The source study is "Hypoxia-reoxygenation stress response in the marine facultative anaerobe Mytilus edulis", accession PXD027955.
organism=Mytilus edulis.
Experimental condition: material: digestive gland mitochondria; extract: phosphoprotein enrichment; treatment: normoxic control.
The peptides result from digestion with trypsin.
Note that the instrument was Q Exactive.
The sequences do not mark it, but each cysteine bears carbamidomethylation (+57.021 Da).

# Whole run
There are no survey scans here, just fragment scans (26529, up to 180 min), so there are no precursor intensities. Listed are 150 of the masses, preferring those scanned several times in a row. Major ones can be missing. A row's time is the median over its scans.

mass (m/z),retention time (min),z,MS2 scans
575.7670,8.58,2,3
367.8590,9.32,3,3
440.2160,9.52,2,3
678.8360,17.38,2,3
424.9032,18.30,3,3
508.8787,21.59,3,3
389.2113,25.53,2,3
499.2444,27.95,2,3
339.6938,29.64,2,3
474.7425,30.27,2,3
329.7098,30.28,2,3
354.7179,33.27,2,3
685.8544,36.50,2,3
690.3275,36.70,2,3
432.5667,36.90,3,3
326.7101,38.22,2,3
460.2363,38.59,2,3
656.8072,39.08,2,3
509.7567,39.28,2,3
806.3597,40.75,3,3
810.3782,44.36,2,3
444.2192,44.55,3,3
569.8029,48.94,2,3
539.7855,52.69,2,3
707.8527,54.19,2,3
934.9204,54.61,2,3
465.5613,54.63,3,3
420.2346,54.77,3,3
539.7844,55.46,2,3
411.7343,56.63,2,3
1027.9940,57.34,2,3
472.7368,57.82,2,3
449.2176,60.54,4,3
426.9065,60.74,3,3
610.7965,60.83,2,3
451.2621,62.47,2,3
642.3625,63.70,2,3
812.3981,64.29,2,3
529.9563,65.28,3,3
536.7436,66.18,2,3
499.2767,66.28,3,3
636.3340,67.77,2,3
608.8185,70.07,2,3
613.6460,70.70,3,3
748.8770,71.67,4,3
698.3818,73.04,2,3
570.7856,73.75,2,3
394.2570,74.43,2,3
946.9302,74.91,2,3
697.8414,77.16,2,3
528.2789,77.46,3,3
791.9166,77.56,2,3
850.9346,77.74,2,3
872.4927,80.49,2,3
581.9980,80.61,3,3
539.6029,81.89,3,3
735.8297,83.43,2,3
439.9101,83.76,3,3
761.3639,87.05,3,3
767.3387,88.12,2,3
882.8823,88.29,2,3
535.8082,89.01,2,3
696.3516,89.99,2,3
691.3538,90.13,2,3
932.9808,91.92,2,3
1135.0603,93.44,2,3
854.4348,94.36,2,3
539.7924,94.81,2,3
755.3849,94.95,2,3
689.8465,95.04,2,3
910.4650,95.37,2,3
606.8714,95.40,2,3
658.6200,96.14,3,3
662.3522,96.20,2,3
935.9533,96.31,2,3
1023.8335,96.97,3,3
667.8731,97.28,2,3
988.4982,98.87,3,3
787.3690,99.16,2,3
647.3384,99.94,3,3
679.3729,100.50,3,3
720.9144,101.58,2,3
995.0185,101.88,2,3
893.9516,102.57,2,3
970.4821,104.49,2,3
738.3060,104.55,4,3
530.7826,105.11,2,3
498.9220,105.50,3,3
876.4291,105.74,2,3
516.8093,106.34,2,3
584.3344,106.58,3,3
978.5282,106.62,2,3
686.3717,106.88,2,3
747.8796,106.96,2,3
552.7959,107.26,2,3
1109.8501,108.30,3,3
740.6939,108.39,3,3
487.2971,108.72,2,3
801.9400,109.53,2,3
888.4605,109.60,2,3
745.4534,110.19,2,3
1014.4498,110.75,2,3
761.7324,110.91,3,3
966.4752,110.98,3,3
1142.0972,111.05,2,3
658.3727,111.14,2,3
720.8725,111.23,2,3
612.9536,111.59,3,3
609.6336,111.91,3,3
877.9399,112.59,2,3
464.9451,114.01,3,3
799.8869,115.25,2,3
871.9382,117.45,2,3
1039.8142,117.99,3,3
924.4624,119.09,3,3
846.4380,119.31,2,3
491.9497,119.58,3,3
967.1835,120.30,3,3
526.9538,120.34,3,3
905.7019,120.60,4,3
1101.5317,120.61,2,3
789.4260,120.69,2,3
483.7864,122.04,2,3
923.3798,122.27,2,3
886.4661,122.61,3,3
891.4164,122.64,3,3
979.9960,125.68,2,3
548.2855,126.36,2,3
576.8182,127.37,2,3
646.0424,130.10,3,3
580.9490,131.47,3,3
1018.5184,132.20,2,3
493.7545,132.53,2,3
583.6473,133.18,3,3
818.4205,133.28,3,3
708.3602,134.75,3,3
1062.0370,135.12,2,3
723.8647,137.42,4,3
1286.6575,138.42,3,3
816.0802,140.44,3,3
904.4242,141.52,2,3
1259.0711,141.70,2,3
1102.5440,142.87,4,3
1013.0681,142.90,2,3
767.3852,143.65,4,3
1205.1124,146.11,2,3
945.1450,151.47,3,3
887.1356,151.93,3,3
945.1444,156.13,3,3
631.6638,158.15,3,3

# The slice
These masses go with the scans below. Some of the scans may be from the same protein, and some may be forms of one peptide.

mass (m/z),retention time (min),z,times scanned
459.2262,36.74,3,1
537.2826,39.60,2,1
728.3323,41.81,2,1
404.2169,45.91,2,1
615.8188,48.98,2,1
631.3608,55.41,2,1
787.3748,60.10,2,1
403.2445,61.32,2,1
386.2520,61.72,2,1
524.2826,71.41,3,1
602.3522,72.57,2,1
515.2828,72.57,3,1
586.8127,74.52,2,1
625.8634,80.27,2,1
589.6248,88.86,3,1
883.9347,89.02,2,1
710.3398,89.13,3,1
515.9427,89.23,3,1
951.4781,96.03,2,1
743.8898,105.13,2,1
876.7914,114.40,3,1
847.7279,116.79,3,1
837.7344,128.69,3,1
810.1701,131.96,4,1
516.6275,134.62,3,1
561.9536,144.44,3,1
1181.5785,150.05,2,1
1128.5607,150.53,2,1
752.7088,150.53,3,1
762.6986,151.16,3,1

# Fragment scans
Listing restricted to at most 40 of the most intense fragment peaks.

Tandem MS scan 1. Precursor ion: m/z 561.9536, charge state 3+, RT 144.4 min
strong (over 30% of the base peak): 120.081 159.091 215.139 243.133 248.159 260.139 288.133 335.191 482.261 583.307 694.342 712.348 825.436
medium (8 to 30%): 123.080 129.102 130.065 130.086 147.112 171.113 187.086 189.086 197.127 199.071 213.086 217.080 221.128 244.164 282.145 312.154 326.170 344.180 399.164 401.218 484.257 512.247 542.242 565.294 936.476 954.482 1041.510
Leading candidate: LETWLSELETFSTK
Posterior probability: 99%
Peak identities: 712.348 (y6); 583.307 (y5); 335.191 (y3); 482.261 (y4); 215.139 (a2); 825.436 (y7); 243.133 (b2); 120.081 (imm. F); 694.342 (y6-H2O); 288.133 (int. TW); 159.091 (imm. W); 248.159 (y2); 260.139 (int. TW-CO); 512.247 (b4-H2O); 326.170 (b3-H2O); 147.112 (y1); 129.102 (y1-H2O); 344.180 (b3); 1041.510 (y9); 217.080 (int. SE); 954.482 (y8); 130.086 (y1-NH3); 401.218 (int. TWL); 189.086 (int. ST); 199.071 (int. SE-H2O); 565.294 (y5-H2O)

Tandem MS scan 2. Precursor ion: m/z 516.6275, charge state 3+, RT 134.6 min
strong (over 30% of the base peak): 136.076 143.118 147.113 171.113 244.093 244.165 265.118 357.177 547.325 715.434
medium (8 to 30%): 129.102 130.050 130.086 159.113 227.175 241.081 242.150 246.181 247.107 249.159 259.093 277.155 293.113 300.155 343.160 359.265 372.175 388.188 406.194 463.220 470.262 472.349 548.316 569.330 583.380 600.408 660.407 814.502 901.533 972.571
Leading candidate: GLEYLASVDQLLVK
Posterior probability: 99%
Peak identities: 715.434 (y6); 143.118 (a2); 357.177 (int. DQL); 244.093 (int. DQ); 265.118 (int. EY-CO); 171.113 (b2); 147.113 (y1); 136.076 (imm. Y); 246.181 (y2); 359.265 (y3); 600.408 (y5); 293.113 (int. EY); 901.533 (y8); 300.155 (b3); 470.262 (int. DQLL); 972.571 (y9); 388.188 (int. LEY-H2O); 129.102 (y1-H2O); 249.159 (int. YL-CO); 472.349 (y4); 130.086 (y1-NH3); 814.502 (y7); 463.220 (b4); 583.380 (y5-NH3); 277.155 (int. YL); 227.175 (int. LL); 242.150 (int. QL); 343.160 (int. VDQ); 406.194 (int. LEY)

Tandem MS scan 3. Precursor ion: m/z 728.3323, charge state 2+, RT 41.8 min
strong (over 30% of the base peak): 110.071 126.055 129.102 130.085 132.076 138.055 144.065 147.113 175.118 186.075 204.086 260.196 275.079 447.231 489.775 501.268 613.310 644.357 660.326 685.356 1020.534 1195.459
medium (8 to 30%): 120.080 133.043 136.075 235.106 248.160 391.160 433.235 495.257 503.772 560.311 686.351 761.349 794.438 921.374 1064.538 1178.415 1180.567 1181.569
Leading candidate: NCCGSTRPFDIK as its M+1 isotope
Posterior probability: 80%
Peak identities: 129.102 (y1-H2O); 147.113 (y1); 1195.459 (b10); 260.196 (y2); 130.085 (y1-NH3); 275.079 (b2); 1020.534 (y9); 133.043 (imm. C(cam)); 1181.569 (y10 13C); 1180.567 (y10); 120.080 (imm. F); 1178.415 (b10-NH3)

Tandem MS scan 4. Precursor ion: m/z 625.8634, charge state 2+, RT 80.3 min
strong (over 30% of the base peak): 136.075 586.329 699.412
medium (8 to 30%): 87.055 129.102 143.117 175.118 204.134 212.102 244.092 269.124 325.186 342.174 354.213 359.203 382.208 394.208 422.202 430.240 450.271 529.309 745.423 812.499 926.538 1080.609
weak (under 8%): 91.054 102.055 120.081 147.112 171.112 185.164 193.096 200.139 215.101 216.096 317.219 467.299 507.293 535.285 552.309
Leading candidate: GLGPNLIGVAPSR
Posterior probability: 99%
Peak identities: 586.329 (y6); 699.412 (y7); 430.240 (y4); 812.499 (y8); 422.202 (b5-NH3); 359.203 (y3); 212.102 (int. PN); 325.186 (b4); 269.124 (int. GPN); 342.174 (y3-NH3); 382.208 (int. LGPN); 143.117 (a2); 926.538 (y9); 529.309 (y5); 87.055 (imm. N); 1080.609 (y11); 175.118 (y1); 535.285 (b6-NH3); 171.112 (b2); 552.309 (b6); 200.139 (a3)

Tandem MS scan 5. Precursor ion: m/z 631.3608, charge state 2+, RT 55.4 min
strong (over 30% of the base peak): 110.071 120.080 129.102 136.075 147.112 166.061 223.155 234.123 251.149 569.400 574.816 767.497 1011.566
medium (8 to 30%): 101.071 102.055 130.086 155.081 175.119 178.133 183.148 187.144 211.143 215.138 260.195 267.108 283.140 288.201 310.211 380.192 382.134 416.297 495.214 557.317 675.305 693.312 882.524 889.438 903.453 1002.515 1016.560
Leading candidate: LHEDPTPIVLK
Posterior probability: 99%
Peak identities: 251.149 (b2); 110.071 (imm. H); 129.102 (y1-H2O); 767.497 (y7); 147.112 (y1); 1011.566 (y9); 569.400 (y5); 574.816 (y10²⁺); 223.155 (a2); 260.195 (y2); 380.192 (b3); 903.453 (b8); 130.086 (y1-NH3); 102.055 (imm. E); 693.312 (b6); 495.214 (b4); 1002.515 (b9); 382.134 (int. HED); 183.148 (int. PI-CO); 267.108 (int. HE); 211.143 (int. PI); 882.524 (y8); 310.211 (int. PIV); 675.305 (b6-H2O)

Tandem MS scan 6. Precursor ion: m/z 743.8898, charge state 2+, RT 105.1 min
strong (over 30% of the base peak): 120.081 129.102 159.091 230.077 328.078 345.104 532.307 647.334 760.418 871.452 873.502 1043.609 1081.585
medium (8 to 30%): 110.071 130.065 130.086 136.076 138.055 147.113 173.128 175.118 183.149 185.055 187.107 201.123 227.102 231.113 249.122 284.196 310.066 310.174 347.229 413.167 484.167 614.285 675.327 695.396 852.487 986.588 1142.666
Leading candidate: DNDVGLIIDGQSLK
Posterior probability: 99%
Peak identities: 345.104 (b3); 1043.609 (y10); 760.418 (y7); 873.502 (y8); 230.077 (b2); 532.307 (y5); 647.334 (y6); 129.102 (y1-H2O); 328.078 (b3-NH3); 147.113 (y1); 347.229 (y3); 173.128 (int. SL-CO); 201.123 (int. SL); 1142.666 (y11); 986.588 (y9); 130.086 (y1-NH3); 484.167 (b5-NH3); 284.196 (int. GLI)

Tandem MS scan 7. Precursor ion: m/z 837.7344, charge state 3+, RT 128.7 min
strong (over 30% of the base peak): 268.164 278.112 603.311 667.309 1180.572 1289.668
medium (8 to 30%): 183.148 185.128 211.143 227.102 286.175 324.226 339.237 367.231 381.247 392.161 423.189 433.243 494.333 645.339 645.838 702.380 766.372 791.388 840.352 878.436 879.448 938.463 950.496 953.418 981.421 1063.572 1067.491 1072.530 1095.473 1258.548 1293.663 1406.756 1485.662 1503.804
Leading candidate: YNIPVHVDCCLGGFLVPFM(ox)EK
Posterior probability: 90%
Peak identities: 667.309 (y5); 603.311 (y5-CH4SO); 278.112 (b2); 938.463 (b8); 766.372 (y6); 879.448 (y7); 423.189 (y3); 1258.548 (b10); 1485.662 (b13); 702.380 (y6-CH4SO); 392.161 (int. PFM(ox))

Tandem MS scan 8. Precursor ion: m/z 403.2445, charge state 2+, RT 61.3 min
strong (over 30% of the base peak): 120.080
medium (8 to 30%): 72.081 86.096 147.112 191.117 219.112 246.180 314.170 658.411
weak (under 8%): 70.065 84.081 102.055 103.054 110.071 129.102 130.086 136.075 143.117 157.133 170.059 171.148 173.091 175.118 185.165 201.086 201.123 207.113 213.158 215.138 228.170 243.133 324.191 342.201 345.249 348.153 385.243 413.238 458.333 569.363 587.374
Leading candidate: FAELVVK
Posterior probability: 99%
Peak identities: 120.080 (imm. F); 191.117 (a2); 86.096 (imm. L/I); 246.180 (y2); 658.411 (y6); 314.170 (int. AEL); 72.081 (imm. V); 147.112 (y1); 219.112 (b2); 129.102 (y1-H2O); 243.133 (int. EL); 587.374 (y5); 84.081 (imm. K-NH3); 201.086 (int. AE); 342.201 (int. ELV); 413.238 (int. AELV); 130.086 (y1-NH3); 345.249 (y3); 458.333 (y4); 213.158 (int. LV); 348.153 (b3); 215.138 (int. EL-CO); 102.055 (imm. E); 569.363 (y5-H2O); 228.170 (y2-H2O); 324.191 (int. ELV-H2O); 185.165 (int. LV-CO); 173.091 (int. AE-CO)

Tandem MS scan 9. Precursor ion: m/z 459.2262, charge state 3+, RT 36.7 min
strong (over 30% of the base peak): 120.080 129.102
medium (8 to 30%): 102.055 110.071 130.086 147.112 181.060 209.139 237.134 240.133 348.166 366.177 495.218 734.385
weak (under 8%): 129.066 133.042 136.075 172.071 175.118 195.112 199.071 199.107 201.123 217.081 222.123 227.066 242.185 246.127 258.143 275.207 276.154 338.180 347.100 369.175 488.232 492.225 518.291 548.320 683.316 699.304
Leading candidate: HVEEFGECLKK
Posterior probability: 99%
Peak identities: 129.102 (y1-H2O); 120.080 (imm. F); 110.071 (imm. H); 102.055 (imm. E); 495.218 (b4); 147.112 (y1); 130.086 (y1-NH3); 209.139 (a2); 237.134 (b2); 348.166 (b3-H2O); 734.385 (y6); 366.177 (b3); 548.320 (y4); 275.207 (y2); 338.180 (a3); 133.042 (imm. C(cam)); 347.100 (int. GEC); 242.185 (int. LK); 699.304 (b6)

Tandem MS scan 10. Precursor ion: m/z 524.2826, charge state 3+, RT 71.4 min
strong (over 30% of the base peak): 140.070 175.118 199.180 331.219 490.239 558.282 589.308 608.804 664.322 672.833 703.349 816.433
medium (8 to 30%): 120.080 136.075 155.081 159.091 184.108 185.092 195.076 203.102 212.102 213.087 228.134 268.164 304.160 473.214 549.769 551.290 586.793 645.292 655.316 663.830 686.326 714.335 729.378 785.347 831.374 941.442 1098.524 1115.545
Leading candidate: IIQTPGLWESDRR
Posterior probability: 99%
Peak identities: 558.282 (y9²⁺); 199.180 (a2); 664.322 (y11-NH3²⁺); 175.118 (y1); 672.833 (y11²⁺); 331.219 (y2); 608.804 (y10²⁺); 729.378 (y12²⁺); 663.830 (y11-H2O²⁺); 831.374 (y6-NH3); 1098.524 (y9-NH3); 159.091 (imm. W); 549.769 (y9-NH3²⁺); 1115.545 (y9); 155.081 (int. PG); 268.164 (int. PGL); 645.292 (y5-NH3)

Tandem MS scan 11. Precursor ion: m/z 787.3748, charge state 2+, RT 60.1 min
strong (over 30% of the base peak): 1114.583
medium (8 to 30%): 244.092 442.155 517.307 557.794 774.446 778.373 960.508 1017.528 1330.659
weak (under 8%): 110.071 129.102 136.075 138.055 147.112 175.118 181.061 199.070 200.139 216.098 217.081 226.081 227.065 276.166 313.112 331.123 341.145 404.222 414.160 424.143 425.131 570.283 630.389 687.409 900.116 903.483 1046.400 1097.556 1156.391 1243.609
Leading candidate: QDSEPGGESGILQTR
Posterior probability: 99%
Peak identities: 1114.583 (y11); 557.794 (y11²⁺); 774.446 (y7); 778.373 (prec-H2O²⁺); 442.155 (b4-H2O); 1017.528 (y10); 1330.659 (y13); 960.508 (y9); 244.092 (b2); 517.307 (y4); 226.081 (b2-H2O); 227.065 (b2-NH3); 175.118 (y1); 687.409 (y6); 331.123 (b3); 341.145 (int. EPGG); 199.070 (int. SE-H2O); 217.081 (int. SE); 313.112 (b3-H2O); 404.222 (y3); 903.483 (y8); 1097.556 (y11-NH3); 1243.609 (y12); 216.098 (a2); 630.389 (y5); 276.166 (y2)

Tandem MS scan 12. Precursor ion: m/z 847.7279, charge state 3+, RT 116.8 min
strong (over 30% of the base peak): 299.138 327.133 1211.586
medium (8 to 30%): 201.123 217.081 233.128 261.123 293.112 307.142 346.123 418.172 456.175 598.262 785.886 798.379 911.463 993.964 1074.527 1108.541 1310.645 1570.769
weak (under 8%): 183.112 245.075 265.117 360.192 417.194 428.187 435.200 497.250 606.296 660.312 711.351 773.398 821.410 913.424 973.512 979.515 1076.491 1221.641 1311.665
Leading candidate: YYEVTDEAPYVHYLSLYQCK
Posterior probability: 99%
Peak identities: 299.138 (a2); 327.133 (b2); 1211.586 (y9); 1570.769 (y12); 1074.527 (y8); 307.142 (y2); 456.175 (b3); 785.886 (y12²⁺); 798.379 (y6); 911.463 (y7); 293.112 (int. YE); 598.262 (y4); 346.123 (int. TDE); 418.172 (y3-NH3); 261.123 (int. PY); 217.081 (int. TD); 1310.645 (y10); 233.128 (int. PY-CO); 993.964 (y16²⁺); 201.123 (int. VT); 265.117 (int. YE-CO); 435.200 (y3); 660.312 (int. PYVHY); 497.250 (int. PYVH); 606.296 (y9²⁺); 711.351 (y5); 245.075 (int. DE); 183.112 (int. VT-H2O); 821.410 (y13²⁺); 773.398 (int. PYVHYL); 360.192 (int. PYV)

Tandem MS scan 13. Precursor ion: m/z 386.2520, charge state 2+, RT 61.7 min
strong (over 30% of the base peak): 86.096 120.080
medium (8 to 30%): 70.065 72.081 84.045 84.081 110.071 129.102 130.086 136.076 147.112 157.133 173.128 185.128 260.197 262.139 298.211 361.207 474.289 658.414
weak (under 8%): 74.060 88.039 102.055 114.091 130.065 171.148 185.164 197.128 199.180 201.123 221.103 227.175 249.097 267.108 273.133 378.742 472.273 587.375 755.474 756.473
Leading candidate: LAILVDK
Posterior probability: 99%
Peak identities: 86.096 (imm. L/I); 72.081 (imm. V); 147.112 (y1); 157.133 (a2); 84.081 (imm. K-NH3); 129.102 (y1-H2O); 262.139 (y2); 185.128 (b2); 130.086 (y1-NH3); 361.207 (y3); 474.289 (y4); 658.414 (y6); 298.211 (b3); 587.375 (y5); 227.175 (int. IL); 199.180 (int. IL-CO); 88.039 (imm. D)

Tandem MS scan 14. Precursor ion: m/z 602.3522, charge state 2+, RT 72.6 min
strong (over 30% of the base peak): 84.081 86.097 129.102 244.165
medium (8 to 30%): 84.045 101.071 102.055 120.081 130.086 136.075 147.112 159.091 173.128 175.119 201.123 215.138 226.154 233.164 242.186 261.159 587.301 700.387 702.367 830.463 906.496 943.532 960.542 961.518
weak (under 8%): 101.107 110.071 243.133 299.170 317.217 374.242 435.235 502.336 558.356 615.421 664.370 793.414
Leading candidate: SEATISIKLNK
Posterior probability: 90%
Peak identities: 129.102 (y1-H2O); 86.097 (imm. L/I); 84.081 (imm. K-NH3); 147.112 (y1); 261.159 (y2); 130.086 (y1-NH3); 84.045 (imm. E-H2O); 102.055 (imm. E); 702.367 (b7); 830.463 (b8); 615.421 (y5); 374.242 (y3); 101.107 (imm. K); 502.336 (y4)

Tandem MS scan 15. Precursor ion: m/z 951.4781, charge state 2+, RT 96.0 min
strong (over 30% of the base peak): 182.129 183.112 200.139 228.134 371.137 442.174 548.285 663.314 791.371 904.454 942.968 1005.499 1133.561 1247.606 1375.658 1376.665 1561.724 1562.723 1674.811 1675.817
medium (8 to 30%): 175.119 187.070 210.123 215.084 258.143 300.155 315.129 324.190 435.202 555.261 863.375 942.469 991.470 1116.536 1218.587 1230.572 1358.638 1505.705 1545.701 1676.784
Leading candidate: QVIGEQNQTIQDLMER
Posterior probability: 90%
Peak identities: 1562.723 (y13 13C); 791.371 (y6); 548.285 (y4); 1561.724 (y13); 200.139 (a2); 1675.817 (y14 13C); 1247.606 (y10); 942.968 (prec-H2O²⁺ 13C); 228.134 (b2); 1005.499 (y8); 1376.665 (y11 13C); 904.454 (y7); 663.314 (y5); 1674.811 (y14); 1375.658 (y11); 1133.561 (y9); 210.123 (b2-H2O); 175.119 (y1); 1358.638 (y11-NH3); 435.202 (y3); 942.469 (prec-H2O²⁺); 1116.536 (y9-NH3); 1230.572 (y10-NH3); 324.190 (b3-NH3); 187.070 (int. GE); 300.155 (int. IGE); 315.129 (int. GEQ)

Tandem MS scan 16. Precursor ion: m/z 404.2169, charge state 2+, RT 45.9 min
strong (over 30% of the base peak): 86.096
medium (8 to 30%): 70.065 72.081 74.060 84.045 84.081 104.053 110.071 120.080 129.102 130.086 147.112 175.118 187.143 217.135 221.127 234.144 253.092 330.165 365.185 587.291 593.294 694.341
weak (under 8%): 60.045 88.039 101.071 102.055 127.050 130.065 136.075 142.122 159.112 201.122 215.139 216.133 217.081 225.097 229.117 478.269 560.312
Leading candidate: LTDLMSK
Posterior probability: 99%
Peak identities: 86.096 (imm. L/I); 129.102 (y1-H2O); 234.144 (y2); 84.081 (imm. K-NH3); 147.112 (y1); 187.143 (a2); 694.341 (y6); 104.053 (imm. M); 330.165 (b3); 593.294 (y5); 130.086 (y1-NH3); 74.060 (imm. T); 365.185 (y3); 478.269 (y4); 60.045 (imm. S); 229.117 (int. DL); 216.133 (y2-H2O); 217.081 (int. TD); 201.122 (int. DL-CO); 215.139 (b2); 88.039 (imm. D)

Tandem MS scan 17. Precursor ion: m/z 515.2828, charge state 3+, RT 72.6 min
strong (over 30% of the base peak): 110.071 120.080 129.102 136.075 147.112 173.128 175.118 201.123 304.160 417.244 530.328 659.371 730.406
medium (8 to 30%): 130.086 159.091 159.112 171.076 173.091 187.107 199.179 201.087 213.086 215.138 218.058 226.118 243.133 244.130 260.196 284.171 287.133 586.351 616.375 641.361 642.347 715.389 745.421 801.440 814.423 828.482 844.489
Leading candidate: DKKLEEAAELIER
Posterior probability: 98%
Peak identities: 530.328 (y4); 659.371 (y5); 175.118 (y1); 417.244 (y3); 730.406 (y6); 304.160 (y2); 641.361 (y5-H2O); 215.138 (int. LE-CO); 226.118 (b2-H2O); 243.133 (int. LE); 201.087 (int. EA); 801.440 (y7); 814.423 (b7); 287.133 (y2-NH3); 642.347 (y5-NH3); 173.091 (int. EA-CO); 244.130 (b2)

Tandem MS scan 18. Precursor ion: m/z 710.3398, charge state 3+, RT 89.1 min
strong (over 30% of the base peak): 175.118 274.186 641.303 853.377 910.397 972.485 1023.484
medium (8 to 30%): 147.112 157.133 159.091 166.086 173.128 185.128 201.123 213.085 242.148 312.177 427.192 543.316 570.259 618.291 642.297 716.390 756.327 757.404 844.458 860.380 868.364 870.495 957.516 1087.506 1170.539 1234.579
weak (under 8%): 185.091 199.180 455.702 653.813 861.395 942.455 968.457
Leading candidate: VM(ox)AGALEGDVFLGPDAEEHR
Posterior probability: 99%
Peak identities: 910.397 (y8); 853.377 (y7); 1023.484 (y9); 641.303 (y5); 175.118 (y1); 1170.539 (y10); 860.380 (b9); 157.133 (int. AL-CO); 756.327 (y6); 427.192 (y7²⁺); 213.085 (int. PD); 312.177 (y2); 185.128 (int. AL); 570.259 (y4); 242.148 (int. GAL); 455.702 (y8²⁺); 185.091 (int. PD-CO)

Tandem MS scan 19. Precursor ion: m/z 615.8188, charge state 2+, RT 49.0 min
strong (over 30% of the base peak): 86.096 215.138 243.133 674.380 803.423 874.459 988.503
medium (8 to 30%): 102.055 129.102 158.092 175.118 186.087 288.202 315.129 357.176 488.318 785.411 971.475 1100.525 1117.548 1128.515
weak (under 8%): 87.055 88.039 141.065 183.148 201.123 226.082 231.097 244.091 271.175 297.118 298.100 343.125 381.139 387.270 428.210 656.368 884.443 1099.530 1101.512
Leading candidate: IENAEGETVLR
Posterior probability: 99%
Peak identities: 86.096 (imm. L/I); 988.503 (y9); 674.380 (y6); 803.423 (y7); 215.138 (a2); 243.133 (b2); 874.459 (y8); 488.318 (y4); 1117.548 (y10); 175.118 (y1); 357.176 (b3); 102.055 (imm. E); 971.475 (y9-NH3); 1100.525 (y10-NH3); 158.092 (y1-NH3); 186.087 (int. NA); 785.411 (y7-H2O); 315.129 (int. ENA); 288.202 (y2); 1099.530 (y10-H2O); 226.082 (int. EN-H2O); 244.091 (int. EN); 297.118 (int. ENA-H2O); 387.270 (y3); 87.055 (imm. N); 271.175 (y2-NH3); 656.368 (y6-H2O); 428.210 (b4); 201.123 (int. TV); 231.097 (int. ET)

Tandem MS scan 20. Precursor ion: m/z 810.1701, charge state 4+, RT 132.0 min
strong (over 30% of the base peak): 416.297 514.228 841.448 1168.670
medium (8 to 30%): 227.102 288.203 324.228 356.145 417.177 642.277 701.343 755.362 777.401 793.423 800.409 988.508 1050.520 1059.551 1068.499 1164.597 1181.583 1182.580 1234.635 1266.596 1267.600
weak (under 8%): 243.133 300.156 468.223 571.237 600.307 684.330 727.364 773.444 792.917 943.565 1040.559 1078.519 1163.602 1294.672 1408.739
Leading candidate: SSVQEVAVPEESGAALPPGFDPQGILEDIRK as its M+2 isotope
Posterior probability: 90%
Peak identities: 841.448 (y15²⁺); 514.228 (int. PPGFD); 1168.670 (y10); 416.297 (y3); 356.145 (int. PEE); 800.409 (b8); 793.423 (y14²⁺ 13C); 701.343 (b7); 417.177 (int. PGFD); 792.917 (y14²⁺); 773.444 (y6); 1294.672 (y25-H2O²⁺); 684.330 (b7-NH3); 300.156 (int. EVA); 571.237 (int. PEESGA); 1408.739 (y27-H2O²⁺); 943.565 (y8)

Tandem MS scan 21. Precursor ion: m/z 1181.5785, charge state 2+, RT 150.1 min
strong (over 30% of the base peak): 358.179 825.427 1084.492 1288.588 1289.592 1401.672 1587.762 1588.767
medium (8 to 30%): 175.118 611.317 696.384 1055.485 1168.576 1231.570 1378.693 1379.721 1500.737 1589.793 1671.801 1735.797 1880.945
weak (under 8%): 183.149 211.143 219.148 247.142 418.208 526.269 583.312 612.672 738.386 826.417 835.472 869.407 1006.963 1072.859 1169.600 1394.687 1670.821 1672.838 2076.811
Leading candidate: VFGNPLM(ox)SVIGFGSDEFNIFR
Posterior probability: 99%
Peak identities: 1289.592 (y11 13C); 1288.588 (y11); 1401.672 (y12); 1588.767 (y14 13C); 1587.762 (y14); 1084.492 (y9); 825.427 (y6); 358.179 (int. PLM(ox)); 1231.570 (y10); 1500.737 (y13); 1880.945 (y17-CH4SO); 175.118 (y1); 611.317 (b6-NH3); 696.384 (y5); 219.148 (a2); 247.142 (b2); 418.208 (b4); 183.149 (int. PL-CO); 211.143 (int. PL)

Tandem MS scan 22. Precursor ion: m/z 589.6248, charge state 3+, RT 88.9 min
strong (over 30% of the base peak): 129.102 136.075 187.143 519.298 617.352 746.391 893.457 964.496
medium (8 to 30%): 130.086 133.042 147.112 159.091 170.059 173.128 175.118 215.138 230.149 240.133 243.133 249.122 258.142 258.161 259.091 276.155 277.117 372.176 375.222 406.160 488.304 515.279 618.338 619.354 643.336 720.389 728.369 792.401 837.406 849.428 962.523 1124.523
Leading candidate: TKEGVQCAFEELVEK
Posterior probability: 99%
Peak identities: 893.457 (y7); 129.102 (y1-H2O); 746.391 (y6); 617.352 (y5); 964.496 (y8); 375.222 (y3); 488.304 (y4); 215.138 (int. EL-CO); 147.112 (y1); 406.160 (int. FEE); 258.142 (b5²⁺); 277.117 (int. FE); 276.155 (y2); 372.176 (int. EEL); 249.122 (int. FE-CO); 133.042 (imm. C(cam)); 1124.523 (y9); 515.279 (b5); 130.086 (y1-NH3); 230.149 (b2); 243.133 (int. EL); 259.091 (int. EE); 643.336 (b6); 728.369 (y6-H2O)

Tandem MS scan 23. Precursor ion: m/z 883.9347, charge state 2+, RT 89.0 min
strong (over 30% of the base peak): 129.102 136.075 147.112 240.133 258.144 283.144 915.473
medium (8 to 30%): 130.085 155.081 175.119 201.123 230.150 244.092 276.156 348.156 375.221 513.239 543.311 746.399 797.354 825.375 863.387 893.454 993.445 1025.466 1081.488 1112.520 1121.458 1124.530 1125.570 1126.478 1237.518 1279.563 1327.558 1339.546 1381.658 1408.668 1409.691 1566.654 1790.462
The same neutral mass as scan 22, in a different charge state and at about the same time. Shared peaks include scan 22's b2, y1, y2, y3, y6, y7 and y9.
Leading candidate: TKEGVQCAFEELVEK
Posterior probability: 98%
Peak identities: 129.102 (y1-H2O); 147.112 (y1); 258.144 (y2-H2O); 1124.530 (y9); 1279.563 (b11); 276.156 (y2); 130.085 (y1-NH3); 1408.668 (y12); 375.221 (y3); 893.454 (y7); 746.399 (y6); 230.150 (b2); 348.156 (int. AFE)

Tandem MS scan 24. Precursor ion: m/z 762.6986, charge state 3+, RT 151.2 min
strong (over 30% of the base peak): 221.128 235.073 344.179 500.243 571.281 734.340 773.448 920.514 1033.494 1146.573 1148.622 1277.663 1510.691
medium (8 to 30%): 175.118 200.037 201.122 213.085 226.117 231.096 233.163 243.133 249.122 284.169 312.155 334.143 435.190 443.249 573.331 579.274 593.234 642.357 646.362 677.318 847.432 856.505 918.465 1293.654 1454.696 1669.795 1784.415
Leading candidate: SM(ox)VTELVGCFLDALYATDKH
Posterior probability: 99%
Peak identities: 235.073 (b2); 1033.494 (y9); 734.340 (y6); 1510.691 (y13); 344.179 (int. TEL); 1146.573 (y10); 500.243 (y4); 571.281 (y5); 334.143 (b3); 231.096 (int. TE); 918.465 (y8); 847.432 (y7); 243.133 (int. EL); 284.169 (y2); 443.249 (int. VTEL); 201.122 (int. VT); 1293.654 (y11); 435.190 (b4); 677.318 (b6); 213.085 (int. TE-H2O)

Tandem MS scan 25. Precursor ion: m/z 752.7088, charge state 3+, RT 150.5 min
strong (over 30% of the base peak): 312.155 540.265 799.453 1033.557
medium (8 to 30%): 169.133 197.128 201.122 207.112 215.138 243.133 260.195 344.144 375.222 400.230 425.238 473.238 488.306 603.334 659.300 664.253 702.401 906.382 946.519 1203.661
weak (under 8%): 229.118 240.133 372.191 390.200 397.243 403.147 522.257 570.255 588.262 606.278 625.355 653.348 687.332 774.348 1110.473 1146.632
Leading candidate: ELFTDADNFGISFPVDLDIK
Posterior probability: 99%
Peak identities: 799.453 (y7); 540.265 (int. PVDLD); 1033.557 (y9); 312.155 (int. PVD); 215.138 (a2); 603.334 (y5); 946.519 (y8); 260.195 (y2); 197.128 (int. PV); 169.133 (int. PV-CO); 400.230 (y7²⁺); 488.306 (y4); 201.122 (int. IS); 906.382 (b8); 243.133 (b2); 375.222 (y3); 702.401 (y6); 425.238 (int. PVDL); 344.144 (int. DLD); 1203.661 (y11); 473.238 (b4-H2O); 659.300 (b6-H2O); 653.348 (int. PVDLDI); 403.147 (int. TDAD); 372.191 (b3-H2O); 606.278 (b5); 1146.632 (y10); 1110.473 (b10); 390.200 (b3); 588.262 (b5-H2O); 229.118 (int. DL)

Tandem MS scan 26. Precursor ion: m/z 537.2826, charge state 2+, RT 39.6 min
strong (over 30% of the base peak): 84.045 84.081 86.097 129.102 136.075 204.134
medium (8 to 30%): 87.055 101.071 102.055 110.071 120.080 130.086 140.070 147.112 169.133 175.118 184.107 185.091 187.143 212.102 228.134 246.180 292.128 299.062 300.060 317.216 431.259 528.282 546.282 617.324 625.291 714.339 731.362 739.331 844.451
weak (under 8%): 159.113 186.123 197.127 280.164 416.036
Leading candidate: QTLNADNLGK
Posterior probability: 99%
Peak identities: 86.097 (imm. L/I); 129.102 (y1-H2O); 84.081 (imm. K-NH3); 204.134 (y2); 84.045 (imm. Q-NH3); 731.362 (y7); 147.112 (y1); 528.282 (b5); 130.086 (y1-NH3); 617.324 (y6); 101.071 (a1); 212.102 (b2-H2O); 844.451 (y8); 714.339 (y7-NH3); 546.282 (y5); 739.331 (b7-H2O); 87.055 (imm. N); 625.291 (b6-H2O); 317.216 (y3); 431.259 (y4); 228.134 (int. LN); 186.123 (y2-H2O)

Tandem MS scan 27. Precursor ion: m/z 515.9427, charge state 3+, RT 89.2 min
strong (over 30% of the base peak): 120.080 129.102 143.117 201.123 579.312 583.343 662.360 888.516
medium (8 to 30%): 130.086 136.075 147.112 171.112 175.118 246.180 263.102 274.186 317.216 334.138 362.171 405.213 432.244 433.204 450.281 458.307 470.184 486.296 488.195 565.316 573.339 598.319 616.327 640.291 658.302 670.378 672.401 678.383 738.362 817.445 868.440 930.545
Leading candidate: GIDDKEPLVFDAVK
Posterior probability: 99%
Peak identities: 120.080 (imm. F); 143.117 (a2); 129.102 (y1-H2O); 888.516 (y8); 579.312 (y5); 678.383 (y6); 658.302 (b6); 334.138 (int. FDA); 147.112 (y1); 263.102 (int. FD); 488.195 (int. DDKE); 130.086 (y1-NH3); 317.216 (y3); 433.204 (int. VFDA); 171.112 (b2); 640.291 (b6-H2O); 868.440 (b8); 432.244 (y4); 362.171 (int. VFD); 246.180 (y2)

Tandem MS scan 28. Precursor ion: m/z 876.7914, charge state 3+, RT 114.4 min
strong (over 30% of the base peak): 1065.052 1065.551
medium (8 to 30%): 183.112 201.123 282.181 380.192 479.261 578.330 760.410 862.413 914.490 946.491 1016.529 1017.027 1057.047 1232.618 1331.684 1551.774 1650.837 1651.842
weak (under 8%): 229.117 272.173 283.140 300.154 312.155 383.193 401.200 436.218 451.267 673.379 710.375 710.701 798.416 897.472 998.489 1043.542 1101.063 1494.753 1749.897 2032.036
Leading candidate: VTVEAPPGQVVGYVSQAWSLCKPR
Posterior probability: 99%
Peak identities: 1065.551 (y19²⁺ 13C); 1065.052 (y19²⁺); 1551.774 (y13); 1232.618 (y10); 1017.027 (y18²⁺ 13C); 1651.842 (y14 13C); 201.123 (b2); 946.491 (y7); 1650.837 (y14); 760.410 (y6); 1331.684 (y11); 479.261 (int. PPGQV); 183.112 (b2-H2O); 578.330 (int. PPGQVV); 380.192 (int. PPGQ); 282.181 (b3-H2O); 1016.529 (y18²⁺); 283.140 (int. PGQ); 401.200 (int. TVEA); 1494.753 (y12); 229.117 (int. VE); 300.154 (int. VEA); 272.173 (y2); 2032.036 (y18); 1749.897 (y15); 673.379 (y5)

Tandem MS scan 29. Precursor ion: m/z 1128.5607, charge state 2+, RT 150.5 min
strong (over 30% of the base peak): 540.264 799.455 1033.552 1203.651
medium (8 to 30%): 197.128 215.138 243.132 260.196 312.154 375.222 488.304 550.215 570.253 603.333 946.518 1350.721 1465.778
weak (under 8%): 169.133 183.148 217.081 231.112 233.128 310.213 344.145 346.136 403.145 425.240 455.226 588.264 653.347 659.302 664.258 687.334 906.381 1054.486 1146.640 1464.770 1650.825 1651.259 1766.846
The same neutral mass as scan 25, in a different charge state and at about the same time. Shared peaks include that scan's y3, y4, y5, y7, y8, y9, y10 and y11.
Leading candidate: ELFTDADNFGISFPVDLDIK
Posterior probability: 99%
Peak identities: 799.455 (y7); 540.264 (int. PVDLD); 1033.552 (y9); 1203.651 (y11); 488.304 (y4); 215.138 (a2); 946.518 (y8); 243.132 (b2); 312.154 (int. PVD); 260.196 (y2); 375.222 (y3); 603.333 (y5); 197.128 (int. PV); 1350.721 (y12); 169.133 (int. PV-CO); 588.264 (b5-H2O); 653.347 (int. PVDLDI); 1146.640 (y10); 403.145 (int. TDAD); 344.145 (int. DLD); 217.081 (int. TD); 659.302 (b6-H2O); 425.240 (int. PVDL); 1464.770 (y13); 906.381 (b8); 1650.825 (y15)

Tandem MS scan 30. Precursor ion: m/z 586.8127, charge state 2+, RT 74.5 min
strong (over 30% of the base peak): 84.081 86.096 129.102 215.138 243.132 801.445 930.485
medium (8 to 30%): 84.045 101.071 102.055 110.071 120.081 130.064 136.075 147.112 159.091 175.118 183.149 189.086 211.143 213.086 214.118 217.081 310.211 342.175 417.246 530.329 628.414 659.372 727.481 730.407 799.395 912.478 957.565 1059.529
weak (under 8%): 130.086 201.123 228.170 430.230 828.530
Relative to scan 17, this peptide measures about 371.22 Da lighter. The peaks in common include that scan's y1, y3, y4, y5, y6 and y7.
Leading candidate: LEEAAELIER
Posterior probability: 99%
Peak identities: 86.096 (imm. L/I); 930.485 (y8); 215.138 (a2); 801.445 (y7); 243.132 (b2); 175.118 (y1); 730.407 (y6); 84.045 (imm. E-H2O); 102.055 (imm. E); 1059.529 (y9); 530.329 (y4); 659.372 (y5); 417.246 (y3); 912.478 (y8-H2O)

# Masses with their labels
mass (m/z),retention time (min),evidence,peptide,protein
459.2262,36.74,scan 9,HVEEFGECLKK,Phospholipid-transporting ATPase (A0A8S3QKG6)
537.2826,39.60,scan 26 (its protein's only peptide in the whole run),QTLNADNLGK,P-type Cu(+) transporter (A0A8S3Q6R1) (rests on one peptide)
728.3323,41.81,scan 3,NCCGSTRPFDIK as its M+1 isotope (uncertain),"Phospholipid scramblase (A0A8S3U0V9), if the peptide is right"
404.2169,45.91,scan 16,LTDLMSK,sphinganine-1-phosphate aldolase (A0A8S3QE47)
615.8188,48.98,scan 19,IENAEGETVLR,Phospholipid scramblase (A0A8S3U0V9)
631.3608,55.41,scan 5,LHEDPTPIVLK,Phospholipid-transporting ATPase (A0A8S3QKG6)
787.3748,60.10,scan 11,QDSEPGGESGILQTR,Ubiquitin-like-conjugating enzyme ATG3 (A0A8S3Q4G9)
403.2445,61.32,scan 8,FAELVVK,10-formyltetrahydrofolate dehydrogenase (A0A8S3S4L6)
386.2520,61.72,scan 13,LAILVDK,Reticulocalbin-3 (A0A8S3UI40)
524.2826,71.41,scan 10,IIQTPGLWESDRR,small monomeric GTPase (A0A8S3QD62)
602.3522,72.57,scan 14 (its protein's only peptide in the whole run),SEATISIKLNK,Uncharacterized protein (A0A8S3PQ86) (rests on one peptide)
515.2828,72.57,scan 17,DKKLEEAAELIER,Phospholipid-transporting ATPase (A0A8S3QKG6)
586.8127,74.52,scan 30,LEEAAELIER,Phospholipid-transporting ATPase (A0A8S3QKG6)
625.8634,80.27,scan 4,GLGPNLIGVAPSR,SLC25A33_36 (A0A8S3TXB3)
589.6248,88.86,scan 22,TKEGVQCAFEELVEK,small monomeric GTPase (A0A8S3QD62)
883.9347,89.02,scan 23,TKEGVQCAFEELVEK,small monomeric GTPase (A0A8S3QD62)
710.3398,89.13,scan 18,VM(ox)AGALEGDVFLGPDAEEHR,ACTR1 (A0A8S3Q404)
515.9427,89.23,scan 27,GIDDKEPLVFDAVK,10-formyltetrahydrofolate dehydrogenase (A0A8S3S4L6)
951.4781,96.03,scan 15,QVIGEQNQTIQDLMER,Coronin (A0A8S3R524)
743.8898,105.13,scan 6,DNDVGLIIDGQSLK,Phospholipid-transporting ATPase (A0A8S3QKG6)
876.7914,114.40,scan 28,VTVEAPPGQVVGYVSQAWSLCKPR,Phospholipid scramblase (A0A8S3U0V9)
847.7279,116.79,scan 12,YYEVTDEAPYVHYLSLYQCK,Coronin (A0A8S3R524)
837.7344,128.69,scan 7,YNIPVHVDCCLGGFLVPFM(ox)EK,sphinganine-1-phosphate aldolase (A0A8S3QE47)
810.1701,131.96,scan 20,SSVQEVAVPEESGAALPPGFDPQGILEDIRK as its M+2 isotope,Coronin (A0A8S3R524)
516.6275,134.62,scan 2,GLEYLASVDQLLVK,Phospholipid scramblase (A0A8S3U0V9)
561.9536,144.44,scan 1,LETWLSELETFSTK,small monomeric GTPase (A0A8S3QD62)
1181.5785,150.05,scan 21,VFGNPLM(ox)SVIGFGSDEFNIFR,sphinganine-1-phosphate aldolase (A0A8S3QE47)
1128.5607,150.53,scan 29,ELFTDADNFGISFPVDLDIK,Phospholipid scramblase (A0A8S3U0V9)
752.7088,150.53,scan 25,ELFTDADNFGISFPVDLDIK,Phospholipid scramblase (A0A8S3U0V9)
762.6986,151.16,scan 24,SM(ox)VTELVGCFLDALYATDKH,sphinganine-1-phosphate aldolase (A0A8S3QE47)

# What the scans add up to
- Scans 1, 10, 22 and 23: 3 peptides of small monomeric GTPase (MEDL_8410, A0A8S3QD62). These scans cover residues 99-112 and 154-181 of its 203 residues.
- Scans 2, 19, 25, 28 and 29: 4 peptides of Phospholipid scramblase (MEDL_49579, A0A8S3U0V9). These scans cover residues 45-58, 140-163, 166-176 and 250-269 of its 302 residues. Scan 3 may belong here too.
- Scans 5, 6, 9, 17 and 30: 5 peptides of Phospholipid-transporting ATPase (MEDL_10727, A0A8S3QKG6). These scans cover residues 628-640, 717-741 and 1081-1091 of its 1163 residues.
- Scans 7, 16, 21 and 24: 4 peptides of sphinganine-1-phosphate aldolase (MEDL_7266, A0A8S3QE47). These scans cover residues 149-155, 287-307, 432-452 and 526-545 of its 545 residues.
- Scans 8 and 27: 2 peptides of 10-formyltetrahydrofolate dehydrogenase (MEDL_29283, A0A8S3S4L6). These scans cover residues 416-429 and 628-634 of its 835 residues.
- Scans 12, 15 and 20: 3 peptides of Coronin (MEDL_16865, A0A8S3R524). These scans cover residues 263-282, 398-428 and 491-506 of its 540 residues.